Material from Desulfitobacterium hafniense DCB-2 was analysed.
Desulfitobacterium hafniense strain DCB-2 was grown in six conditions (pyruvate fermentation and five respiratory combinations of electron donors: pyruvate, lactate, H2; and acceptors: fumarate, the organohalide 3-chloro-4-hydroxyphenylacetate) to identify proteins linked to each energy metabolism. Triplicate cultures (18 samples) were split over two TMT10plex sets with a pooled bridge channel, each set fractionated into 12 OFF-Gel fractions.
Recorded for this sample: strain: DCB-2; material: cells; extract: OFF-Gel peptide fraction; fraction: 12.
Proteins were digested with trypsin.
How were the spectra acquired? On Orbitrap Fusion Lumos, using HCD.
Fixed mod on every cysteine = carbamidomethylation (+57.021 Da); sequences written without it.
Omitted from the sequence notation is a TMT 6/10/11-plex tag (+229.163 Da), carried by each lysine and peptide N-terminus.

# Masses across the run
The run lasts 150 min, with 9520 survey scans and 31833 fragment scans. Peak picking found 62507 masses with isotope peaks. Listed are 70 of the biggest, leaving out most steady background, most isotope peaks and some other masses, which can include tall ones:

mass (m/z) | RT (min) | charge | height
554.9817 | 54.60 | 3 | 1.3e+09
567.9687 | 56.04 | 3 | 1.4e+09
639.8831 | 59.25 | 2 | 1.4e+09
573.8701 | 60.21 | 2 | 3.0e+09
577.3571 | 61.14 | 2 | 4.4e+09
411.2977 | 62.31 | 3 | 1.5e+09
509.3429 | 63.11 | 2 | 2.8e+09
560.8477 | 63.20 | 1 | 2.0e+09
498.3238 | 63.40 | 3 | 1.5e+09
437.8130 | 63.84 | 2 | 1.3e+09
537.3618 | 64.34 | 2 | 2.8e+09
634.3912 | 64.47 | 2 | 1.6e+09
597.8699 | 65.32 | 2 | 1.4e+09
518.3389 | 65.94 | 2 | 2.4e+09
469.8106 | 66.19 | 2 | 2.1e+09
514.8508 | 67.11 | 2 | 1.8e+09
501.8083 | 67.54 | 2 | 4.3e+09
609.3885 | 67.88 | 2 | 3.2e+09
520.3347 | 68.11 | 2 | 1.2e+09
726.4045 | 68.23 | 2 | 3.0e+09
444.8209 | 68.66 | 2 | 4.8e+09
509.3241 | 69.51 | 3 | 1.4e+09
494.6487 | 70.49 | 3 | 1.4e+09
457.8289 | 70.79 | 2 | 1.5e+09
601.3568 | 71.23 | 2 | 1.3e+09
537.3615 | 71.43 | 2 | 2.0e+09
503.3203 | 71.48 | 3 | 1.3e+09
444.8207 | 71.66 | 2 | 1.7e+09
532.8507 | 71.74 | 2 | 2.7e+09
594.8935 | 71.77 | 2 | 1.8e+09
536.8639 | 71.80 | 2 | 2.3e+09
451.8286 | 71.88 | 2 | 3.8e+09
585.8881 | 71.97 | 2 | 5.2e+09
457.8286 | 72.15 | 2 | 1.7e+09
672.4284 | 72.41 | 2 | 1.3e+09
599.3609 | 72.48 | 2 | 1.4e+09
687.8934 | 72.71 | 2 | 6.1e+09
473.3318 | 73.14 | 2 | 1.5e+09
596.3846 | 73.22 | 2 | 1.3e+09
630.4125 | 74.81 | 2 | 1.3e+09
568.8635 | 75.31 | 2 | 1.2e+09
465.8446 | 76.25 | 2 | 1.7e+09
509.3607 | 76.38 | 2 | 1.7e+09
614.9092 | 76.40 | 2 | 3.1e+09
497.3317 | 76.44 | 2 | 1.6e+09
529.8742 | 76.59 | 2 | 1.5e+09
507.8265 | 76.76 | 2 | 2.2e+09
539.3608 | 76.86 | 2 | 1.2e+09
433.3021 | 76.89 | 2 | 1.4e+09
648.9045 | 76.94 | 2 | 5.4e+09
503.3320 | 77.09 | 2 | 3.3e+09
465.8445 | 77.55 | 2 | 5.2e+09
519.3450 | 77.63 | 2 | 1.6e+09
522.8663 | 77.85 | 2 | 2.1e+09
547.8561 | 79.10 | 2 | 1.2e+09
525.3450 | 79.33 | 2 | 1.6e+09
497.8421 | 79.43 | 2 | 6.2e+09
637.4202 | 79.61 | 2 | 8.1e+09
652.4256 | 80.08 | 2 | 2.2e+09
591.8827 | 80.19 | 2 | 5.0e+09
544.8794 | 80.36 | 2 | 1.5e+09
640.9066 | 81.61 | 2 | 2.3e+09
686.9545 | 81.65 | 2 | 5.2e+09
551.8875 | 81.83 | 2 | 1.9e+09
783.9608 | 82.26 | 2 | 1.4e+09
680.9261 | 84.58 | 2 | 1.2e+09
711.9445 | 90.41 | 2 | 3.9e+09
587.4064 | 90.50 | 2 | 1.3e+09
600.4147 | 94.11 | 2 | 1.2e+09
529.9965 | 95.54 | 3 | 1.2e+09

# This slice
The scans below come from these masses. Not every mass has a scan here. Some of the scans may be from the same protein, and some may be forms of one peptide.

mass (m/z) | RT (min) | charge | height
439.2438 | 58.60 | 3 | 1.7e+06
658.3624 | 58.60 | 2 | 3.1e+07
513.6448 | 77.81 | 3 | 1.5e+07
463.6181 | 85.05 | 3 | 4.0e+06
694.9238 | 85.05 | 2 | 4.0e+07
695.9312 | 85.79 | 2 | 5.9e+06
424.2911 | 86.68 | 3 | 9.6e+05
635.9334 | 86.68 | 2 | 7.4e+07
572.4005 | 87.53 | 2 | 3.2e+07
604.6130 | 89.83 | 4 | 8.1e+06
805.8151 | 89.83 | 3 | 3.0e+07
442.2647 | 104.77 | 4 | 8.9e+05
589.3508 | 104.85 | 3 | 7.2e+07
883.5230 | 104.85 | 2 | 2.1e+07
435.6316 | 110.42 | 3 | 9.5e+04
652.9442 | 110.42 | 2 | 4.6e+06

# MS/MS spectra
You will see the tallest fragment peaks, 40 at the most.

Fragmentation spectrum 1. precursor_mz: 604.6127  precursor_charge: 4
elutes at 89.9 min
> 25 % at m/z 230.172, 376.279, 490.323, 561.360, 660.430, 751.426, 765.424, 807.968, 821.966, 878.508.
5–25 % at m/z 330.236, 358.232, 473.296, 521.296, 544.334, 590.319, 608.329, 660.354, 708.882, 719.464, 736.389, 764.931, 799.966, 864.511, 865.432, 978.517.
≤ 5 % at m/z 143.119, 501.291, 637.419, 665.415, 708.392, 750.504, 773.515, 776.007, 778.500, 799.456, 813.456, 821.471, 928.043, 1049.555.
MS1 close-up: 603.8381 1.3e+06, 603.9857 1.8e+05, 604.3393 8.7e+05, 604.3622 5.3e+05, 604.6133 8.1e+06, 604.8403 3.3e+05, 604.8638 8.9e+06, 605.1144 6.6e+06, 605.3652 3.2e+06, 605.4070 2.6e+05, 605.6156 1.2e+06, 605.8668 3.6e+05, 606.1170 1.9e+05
Matched peaks:
cleaved tag 230.172
a1 330.236
b1 358.232
y1 376.279
y2-NH3 473.296
y2 490.323
b2 521.296
y3-NH3 544.334
y3 561.360
b3-H2O 590.319
b3 608.329
b9^2 660.354
y4 660.430
a4 708.392
b10^2 708.882
y11^2 719.464
b4 736.389
b11^2 765.424
y5 773.515
y12^2 776.007
b12-NH3^2 813.456
b12^2 821.966
b5 865.432
b13^2 878.508
b14^2 928.043
b6 978.517
b7 1049.555
Top hit: QYSQELANRPILIVANK
How sure: secure, 99%

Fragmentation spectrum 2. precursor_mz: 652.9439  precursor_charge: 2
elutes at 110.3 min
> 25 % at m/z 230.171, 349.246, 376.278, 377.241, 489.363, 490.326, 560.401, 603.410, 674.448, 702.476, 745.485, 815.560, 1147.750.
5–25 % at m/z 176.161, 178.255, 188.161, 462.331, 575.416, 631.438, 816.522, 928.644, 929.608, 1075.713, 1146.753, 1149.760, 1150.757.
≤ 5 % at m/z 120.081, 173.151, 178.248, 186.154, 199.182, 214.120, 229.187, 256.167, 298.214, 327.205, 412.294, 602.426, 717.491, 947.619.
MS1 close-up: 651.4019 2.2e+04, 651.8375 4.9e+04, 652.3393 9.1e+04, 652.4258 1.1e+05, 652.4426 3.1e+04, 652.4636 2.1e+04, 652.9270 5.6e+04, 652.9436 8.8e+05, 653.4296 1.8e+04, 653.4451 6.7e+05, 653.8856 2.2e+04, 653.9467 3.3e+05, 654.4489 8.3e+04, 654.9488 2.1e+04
Matched peaks:
imm F 120.081
internal-AAA 214.120
cleaved tag 230.171
internal-IAA 256.167
internal-IIA 298.214
internal-IAAA 327.205
a1 349.246
y1 376.278
b1 377.241
a2 462.331
y2 489.363
b2 490.326
y3 560.401
a3 575.416
b3 603.410
y4 631.438
b4 674.448
y5 702.476
a5 717.491
b5 745.485
y6 815.560
b6 816.522
y7 928.644
b7 929.608
Top hit: FIIAAALK
How sure: secure, 99%

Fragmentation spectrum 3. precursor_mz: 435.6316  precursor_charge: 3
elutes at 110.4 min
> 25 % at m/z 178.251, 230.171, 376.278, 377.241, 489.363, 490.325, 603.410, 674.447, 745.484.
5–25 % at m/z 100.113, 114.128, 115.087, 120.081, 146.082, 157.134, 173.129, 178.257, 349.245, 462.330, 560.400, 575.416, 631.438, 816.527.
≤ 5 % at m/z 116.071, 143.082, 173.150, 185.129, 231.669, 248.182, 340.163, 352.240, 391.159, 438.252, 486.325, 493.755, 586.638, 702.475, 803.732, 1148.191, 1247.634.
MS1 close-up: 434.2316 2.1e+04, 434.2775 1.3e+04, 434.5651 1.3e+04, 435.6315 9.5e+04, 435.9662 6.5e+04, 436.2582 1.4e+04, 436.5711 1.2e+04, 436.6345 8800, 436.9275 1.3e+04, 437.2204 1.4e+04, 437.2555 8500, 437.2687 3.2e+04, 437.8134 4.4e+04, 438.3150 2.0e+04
The same neutral mass as scan 2, at another charge and at about the same time. The peaks in common include that scan's b4, b5, b6, y1, y2, y3, y4 and y5.
Matched peaks:
internal-AA-CO 115.087
imm F 120.081
internal-AA 143.082
internal-IA-CO 157.134
internal-IA 185.129
cleaved tag 230.171
a1 349.245
y1 376.278
b1 377.241
a2 462.330
y2 489.363
b2 490.325
y3 560.400
a3 575.416
b3 603.410
y4 631.438
b4 674.447
y5 702.475
b5 745.484
b6 816.527
Top hit: FIIAAALK
How sure: secure, 99%

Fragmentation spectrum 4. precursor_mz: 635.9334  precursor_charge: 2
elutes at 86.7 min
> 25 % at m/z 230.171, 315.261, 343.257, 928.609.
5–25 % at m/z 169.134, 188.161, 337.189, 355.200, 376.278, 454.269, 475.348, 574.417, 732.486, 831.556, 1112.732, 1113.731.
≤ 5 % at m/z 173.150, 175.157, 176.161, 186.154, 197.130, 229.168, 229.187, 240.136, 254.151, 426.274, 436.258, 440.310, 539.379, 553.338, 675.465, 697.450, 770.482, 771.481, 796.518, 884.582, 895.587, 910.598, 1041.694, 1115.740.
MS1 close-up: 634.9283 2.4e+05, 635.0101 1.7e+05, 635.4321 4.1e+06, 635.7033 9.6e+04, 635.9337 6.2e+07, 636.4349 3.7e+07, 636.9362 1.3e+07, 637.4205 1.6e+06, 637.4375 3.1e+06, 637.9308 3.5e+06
Matched peaks:
internal-PV-CO 169.134
internal-PV 197.130
cleaved tag 230.171
internal-PVG 254.151
a1 315.261
b1 343.257
internal-PVGT 355.200
y1 376.278
b2 440.310
internal-PVGTV 454.269
y2 475.348
b3 539.379
internal-PVGTVV 553.338
y3 574.417
y4 675.465
b5 697.450
y5 732.486
b6 796.518
y6 831.556
b7 895.587
y7-H2O 910.598
y7 928.609
Top hit: IPVGTVVK
How sure: secure, 99%

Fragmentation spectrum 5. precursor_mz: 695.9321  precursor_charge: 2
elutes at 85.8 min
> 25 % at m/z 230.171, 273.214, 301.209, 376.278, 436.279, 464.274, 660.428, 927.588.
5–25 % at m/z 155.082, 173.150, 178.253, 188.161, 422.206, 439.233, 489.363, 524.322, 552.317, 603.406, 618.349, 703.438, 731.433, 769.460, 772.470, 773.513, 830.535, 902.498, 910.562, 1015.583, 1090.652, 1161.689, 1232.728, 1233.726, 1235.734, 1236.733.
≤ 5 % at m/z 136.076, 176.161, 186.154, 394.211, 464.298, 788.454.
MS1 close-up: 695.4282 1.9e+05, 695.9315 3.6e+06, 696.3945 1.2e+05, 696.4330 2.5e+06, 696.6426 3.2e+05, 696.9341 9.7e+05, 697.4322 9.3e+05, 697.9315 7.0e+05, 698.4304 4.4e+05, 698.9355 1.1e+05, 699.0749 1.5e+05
Matched peaks:
imm Y 136.076
internal-PG 155.082
cleaved tag 230.171
a1 273.214
b1 301.209
y1 376.278
a2 436.279
internal-PGLGN 439.233
b2 464.274
y7^2 464.298
y2 489.363
internal-PGLGNL 552.317
y3 603.406
b4 618.349
y4 660.428
a5 703.438
b5 731.433
y5 773.513
b6 788.454
y6 830.535
b7 902.498
y7-NH3 910.562
y7 927.588
b8 1015.583
y8 1090.652
Top hit: AYPGLGNLK
How sure: secure, 99%

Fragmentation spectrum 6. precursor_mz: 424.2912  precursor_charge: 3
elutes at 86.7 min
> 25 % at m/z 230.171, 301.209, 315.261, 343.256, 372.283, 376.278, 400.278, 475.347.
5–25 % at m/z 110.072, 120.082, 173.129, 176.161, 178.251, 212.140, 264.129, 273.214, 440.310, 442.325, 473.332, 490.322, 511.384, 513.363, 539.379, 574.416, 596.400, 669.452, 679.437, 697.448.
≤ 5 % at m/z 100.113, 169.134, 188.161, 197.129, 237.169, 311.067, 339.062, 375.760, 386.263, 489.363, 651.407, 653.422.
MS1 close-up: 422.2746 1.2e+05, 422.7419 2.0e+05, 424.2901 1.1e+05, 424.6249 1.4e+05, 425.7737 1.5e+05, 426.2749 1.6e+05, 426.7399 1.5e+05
Same neutral mass as scan 4, in a different charge state and at about the same time. Shared peaks include scan 4's b1, b2, b3, b5, y1, y2 and y3.
Matched peaks:
internal-PV-CO 169.134
internal-PV 197.129
cleaved tag 230.171
a1 315.261
b1 343.256
y1 376.278
b2 440.310
y2 475.347
a3 511.384
b3 539.379
y3 574.416
b4 596.400
a5 669.452
b5-H2O 679.437
b5 697.448
Top hit: IPVGTVVK
How sure: secure, 99%

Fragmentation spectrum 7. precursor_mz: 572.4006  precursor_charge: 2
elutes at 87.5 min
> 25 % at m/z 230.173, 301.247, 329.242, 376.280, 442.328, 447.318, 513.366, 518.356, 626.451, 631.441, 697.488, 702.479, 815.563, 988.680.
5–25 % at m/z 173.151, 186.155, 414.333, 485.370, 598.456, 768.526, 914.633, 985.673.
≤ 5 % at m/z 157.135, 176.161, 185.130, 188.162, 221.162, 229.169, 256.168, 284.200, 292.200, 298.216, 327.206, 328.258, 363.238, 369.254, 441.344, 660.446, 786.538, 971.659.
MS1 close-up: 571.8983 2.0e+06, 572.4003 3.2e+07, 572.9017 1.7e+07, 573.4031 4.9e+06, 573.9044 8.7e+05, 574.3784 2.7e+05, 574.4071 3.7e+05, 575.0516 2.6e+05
Matched peaks:
internal-LA-CO 157.135
internal-LA 185.130
cleaved tag 230.173
internal-AIA 256.168
internal-LAI 298.216
a1 301.247
internal-AIAA 327.206
b1 329.242
internal-LAIA 369.254
y1 376.280
a2 414.333
b2 442.328
y2 447.318
a3 485.370
b3 513.366
y3 518.356
a4 598.456
b4 626.451
y4 631.441
b5 697.488
y5 702.479
b6 768.526
y6 815.563
Top hit: VLAIAAK
How sure: secure, 99%

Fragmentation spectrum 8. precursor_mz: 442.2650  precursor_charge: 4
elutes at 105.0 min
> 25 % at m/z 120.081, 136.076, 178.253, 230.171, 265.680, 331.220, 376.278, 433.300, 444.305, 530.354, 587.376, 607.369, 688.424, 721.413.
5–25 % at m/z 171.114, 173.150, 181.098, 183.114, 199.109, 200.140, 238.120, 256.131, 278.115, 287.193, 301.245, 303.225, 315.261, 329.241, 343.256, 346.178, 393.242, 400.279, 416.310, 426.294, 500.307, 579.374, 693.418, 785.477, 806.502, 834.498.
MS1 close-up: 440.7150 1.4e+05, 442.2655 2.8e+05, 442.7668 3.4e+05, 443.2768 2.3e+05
Matched peaks:
imm F 120.081
imm Y 136.076
internal-PT-CO 171.114
internal-PT-H2O 181.098
internal-PT 199.109
cleaved tag 230.171
internal-PTG-H2O 238.120
internal-PTG 256.131
y3^2 265.680
internal-YN 278.115
a1 303.225
b1 331.220
internal-FPT 346.178
y1 376.278
y6^2 393.242
a2 416.310
b2-H2O 426.294
y2 433.300
b2 444.305
y3 530.354
a3 579.374
y4 587.376
b3 607.369
y5 688.424
a4 693.418
b4 721.413
y6 785.477
a5 806.502
b5 834.498
Top hit: TIYNLFPTGPGK
How sure: secure, 99%

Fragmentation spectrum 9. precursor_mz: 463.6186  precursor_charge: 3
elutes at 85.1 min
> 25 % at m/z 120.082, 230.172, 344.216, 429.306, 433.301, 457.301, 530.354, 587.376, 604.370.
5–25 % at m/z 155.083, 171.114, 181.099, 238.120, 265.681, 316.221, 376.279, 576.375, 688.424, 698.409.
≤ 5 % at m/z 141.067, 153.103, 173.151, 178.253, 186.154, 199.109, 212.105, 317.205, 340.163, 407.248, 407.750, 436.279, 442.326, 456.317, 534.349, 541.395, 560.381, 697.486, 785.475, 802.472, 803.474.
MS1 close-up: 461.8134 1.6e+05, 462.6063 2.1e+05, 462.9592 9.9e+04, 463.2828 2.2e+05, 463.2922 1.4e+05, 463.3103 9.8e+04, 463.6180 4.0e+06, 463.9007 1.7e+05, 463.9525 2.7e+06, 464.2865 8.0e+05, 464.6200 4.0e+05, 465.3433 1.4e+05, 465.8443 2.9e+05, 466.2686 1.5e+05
Against scan 8, this peptide measures about 377.20 Da lighter. The peaks in common include scan 8's y1, y2, y3, y3^2, y4, y5 and y6. Shifted by that mass: scan 8's b4 to 344.216 (b1 here), b5 to 457.301 (b2 here).
Matched peaks:
imm F 120.082
internal-GP 155.083
internal-PT-CO 171.114
internal-PT-H2O 181.099
internal-PT 199.109
internal-GPG 212.105
cleaved tag 230.172
y3^2 265.681
a1 316.221
b1 344.216
y1 376.279
a2 429.306
y2 433.301
b2 457.301
y3 530.354
a3 576.375
y4 587.376
b3 604.370
y5 688.424
y6 785.475
b5 802.472
Top hit: NLFPTGPGK
How sure: secure, 99%

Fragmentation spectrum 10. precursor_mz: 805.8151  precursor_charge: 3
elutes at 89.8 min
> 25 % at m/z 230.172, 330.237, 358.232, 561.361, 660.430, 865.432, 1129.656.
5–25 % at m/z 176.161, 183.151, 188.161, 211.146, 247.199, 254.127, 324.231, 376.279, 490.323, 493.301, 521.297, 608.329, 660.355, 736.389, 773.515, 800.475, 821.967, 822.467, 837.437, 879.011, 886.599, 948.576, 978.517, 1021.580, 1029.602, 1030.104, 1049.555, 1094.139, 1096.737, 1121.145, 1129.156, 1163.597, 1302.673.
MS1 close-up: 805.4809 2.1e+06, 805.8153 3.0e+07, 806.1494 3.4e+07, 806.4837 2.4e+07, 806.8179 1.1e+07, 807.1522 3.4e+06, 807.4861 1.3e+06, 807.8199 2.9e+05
The same neutral mass as scan 1, in a different charge state and at about the same time. Recurring here: scan 1's b7, b9^2, b12^2, y1, y2, y3, y4 and y5.
Matched peaks:
internal-PI-CO 183.151
internal-PI 211.146
cleaved tag 230.172
internal-PIL 324.231
a1 330.237
b1 358.232
y1 376.279
y2 490.323
a2 493.301
b2 521.297
y3 561.361
b3 608.329
b9^2 660.355
y4 660.430
b4 736.389
y5 773.515
b12^2 821.967
b12^2+i 822.467
a5 837.437
b5 865.432
y6 886.599
b6 978.517
y16^2 1029.602
y16^2+i 1030.104
b7 1049.555
y8 1096.737
b8 1163.597
b9-NH3 1302.673
Top hit: QYSQELANRPILIVANK
How sure: secure, 99%

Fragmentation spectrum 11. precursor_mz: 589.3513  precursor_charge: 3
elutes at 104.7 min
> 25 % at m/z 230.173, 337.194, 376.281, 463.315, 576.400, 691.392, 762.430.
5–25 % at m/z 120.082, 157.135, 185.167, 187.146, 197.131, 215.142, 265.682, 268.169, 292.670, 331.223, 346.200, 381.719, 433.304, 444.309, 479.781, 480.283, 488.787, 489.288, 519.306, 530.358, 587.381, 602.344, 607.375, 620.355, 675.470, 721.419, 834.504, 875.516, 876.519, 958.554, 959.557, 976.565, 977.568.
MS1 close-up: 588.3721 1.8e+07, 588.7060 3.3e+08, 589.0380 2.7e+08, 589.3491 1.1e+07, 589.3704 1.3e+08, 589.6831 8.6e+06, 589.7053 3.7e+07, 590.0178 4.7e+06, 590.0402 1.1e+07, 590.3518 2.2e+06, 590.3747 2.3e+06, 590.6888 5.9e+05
The same neutral mass as scan 8, in a different charge state and at about the same time. Recurring here: scan 8's b3, b4, b5, y1, y2, y3, y3^2 and y4.
Matched peaks:
imm F 120.082
cleaved tag 230.173
y3^2 265.682
b1 331.223
y1 376.281
y2 433.304
b2 444.309
y3 530.358
y4 587.381
b3 607.375
b4 721.419
b5 834.504
Top hit: TIYNLFPTGPGK
How sure: secure, 99%
Further peaks fit a co-eluting peptide: TTSTAAITLVLSK, 3+, precursor 588.71. Ions: y2 463.315, b3 519.306, y3 576.400, b4 620.355, y4 675.470, b5 691.392, b6 762.430, b7 875.516, b8 976.565

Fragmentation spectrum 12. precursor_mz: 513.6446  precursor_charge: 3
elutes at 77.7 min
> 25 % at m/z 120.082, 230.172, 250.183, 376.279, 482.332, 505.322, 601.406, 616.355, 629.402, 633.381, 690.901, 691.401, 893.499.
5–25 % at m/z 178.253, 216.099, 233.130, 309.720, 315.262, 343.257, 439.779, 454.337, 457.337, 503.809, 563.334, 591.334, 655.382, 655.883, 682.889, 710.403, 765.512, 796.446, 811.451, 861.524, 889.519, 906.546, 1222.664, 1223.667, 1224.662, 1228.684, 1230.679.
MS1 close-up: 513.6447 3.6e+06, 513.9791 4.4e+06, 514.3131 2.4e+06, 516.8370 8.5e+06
Matched peaks:
imm F 120.082
cleaved tag 230.172
b2^2 250.183
a1 315.262
b1 343.257
y1 376.279
b2-NH3 482.332
y2 505.322
y3-NH3 616.355
b3-NH3 629.402
y3 633.381
y4 796.446
b5-NH3 889.519
y5 893.499
b5 906.546
Top hit: LRFPYQEK
How sure: secure, 99%

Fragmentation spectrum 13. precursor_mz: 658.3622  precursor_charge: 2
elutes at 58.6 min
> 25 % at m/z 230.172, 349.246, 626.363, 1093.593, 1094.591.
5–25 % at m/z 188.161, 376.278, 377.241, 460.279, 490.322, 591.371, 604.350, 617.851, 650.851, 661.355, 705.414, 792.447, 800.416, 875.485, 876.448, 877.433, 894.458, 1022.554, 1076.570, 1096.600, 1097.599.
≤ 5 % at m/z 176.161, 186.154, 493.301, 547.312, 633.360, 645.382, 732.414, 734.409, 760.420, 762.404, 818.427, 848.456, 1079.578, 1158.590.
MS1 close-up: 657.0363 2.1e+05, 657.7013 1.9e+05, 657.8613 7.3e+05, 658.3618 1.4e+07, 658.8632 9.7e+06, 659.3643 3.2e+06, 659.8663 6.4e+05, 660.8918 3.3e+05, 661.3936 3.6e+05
Matched peaks:
cleaved tag 230.172
a1 349.246
y1 376.278
b1 377.241
b2-CH4SO 460.279
y2 490.322
b3-CH4SO 547.312
y3 591.371
precursor-CH4SO^2 626.363
b4-CH4SO 661.355
y4 705.414
b5-CH4SO 762.404
y5 792.447
y6-CH4SO 875.485
b6-CH4SO 876.448
Top hit: FM(ox)SNTNK
How sure: secure, 99%

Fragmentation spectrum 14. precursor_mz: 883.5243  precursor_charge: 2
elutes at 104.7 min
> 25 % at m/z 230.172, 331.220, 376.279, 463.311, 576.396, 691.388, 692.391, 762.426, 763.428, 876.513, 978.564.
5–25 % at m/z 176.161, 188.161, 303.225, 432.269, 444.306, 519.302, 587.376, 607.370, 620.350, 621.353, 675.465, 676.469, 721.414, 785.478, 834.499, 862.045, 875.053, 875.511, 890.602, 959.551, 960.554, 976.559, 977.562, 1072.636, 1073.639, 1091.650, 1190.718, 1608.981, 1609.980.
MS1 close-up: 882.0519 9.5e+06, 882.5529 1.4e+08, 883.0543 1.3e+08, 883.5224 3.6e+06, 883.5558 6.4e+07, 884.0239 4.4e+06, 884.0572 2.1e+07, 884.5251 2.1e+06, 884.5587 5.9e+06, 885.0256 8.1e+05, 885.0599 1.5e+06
The same neutral mass as scan 11, in a different charge state and at about the same time. Recurring here: that scan's b1, b2, b3, b4, b5, y1 and y4.
Matched peaks:
cleaved tag 230.172
a1 303.225
b1 331.220
y1 376.279
b2 444.306
y4 587.376
b3 607.370
b4 721.414
y6 785.478
b5 834.499
Top hit: TIYNLFPTGPGK
How sure: secure, 99%

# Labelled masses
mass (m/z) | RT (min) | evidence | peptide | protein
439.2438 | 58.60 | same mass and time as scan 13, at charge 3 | FM(ox)SNTNK | obg
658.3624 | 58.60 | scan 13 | FM(ox)SNTNK | obg
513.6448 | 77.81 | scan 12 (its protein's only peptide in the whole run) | LRFPYQEK | pheT (rests on one peptide)
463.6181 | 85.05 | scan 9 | NLFPTGPGK | Sulfur relay protein, TusE/DsrC/DsvC family (B8G0R0)
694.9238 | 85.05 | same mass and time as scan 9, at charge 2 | NLFPTGPGK | Sulfur relay protein, TusE/DsrC/DsvC family (B8G0R0)
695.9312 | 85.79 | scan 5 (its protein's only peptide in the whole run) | AYPGLGNLK | DUF2007 domain-containing protein (B8FXB8) (rests on one peptide)
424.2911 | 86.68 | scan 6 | IPVGTVVK | obg
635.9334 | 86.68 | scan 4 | IPVGTVVK | obg
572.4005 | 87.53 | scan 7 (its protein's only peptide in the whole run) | VLAIAAK | Uncharacterized protein (B8FV43) (rests on one peptide)
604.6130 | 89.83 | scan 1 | QYSQELANRPILIVANK | obg
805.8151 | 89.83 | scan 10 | QYSQELANRPILIVANK | obg
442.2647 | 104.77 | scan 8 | TIYNLFPTGPGK | Sulfur relay protein, TusE/DsrC/DsvC family (B8G0R0)
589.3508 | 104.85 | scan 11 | TIYNLFPTGPGK | Sulfur relay protein, TusE/DsrC/DsvC family (B8G0R0)
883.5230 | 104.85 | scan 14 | TIYNLFPTGPGK | Sulfur relay protein, TusE/DsrC/DsvC family (B8G0R0)
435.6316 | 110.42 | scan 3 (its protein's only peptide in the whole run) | FIIAAALK | Inner-membrane translocator (B8FR71) (rests on one peptide)
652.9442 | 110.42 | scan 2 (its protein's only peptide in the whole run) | FIIAAALK | Inner-membrane translocator (B8FR71) (rests on one peptide)

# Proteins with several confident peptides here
- Scans 1, 4, 6, 10 and 13: 3 peptides of GTPase Obg (obg, B8FUR9). These scans cover residues 89-96, 129-135 and 267-283 of its 424 residues.
- Scans 8, 9, 11 and 14: 2 peptides of Sulfur relay protein, TusE/DsrC/DsvC family (Dhaf_0261, B8G0R0). These scans cover residues 79-90 of its 105 residues.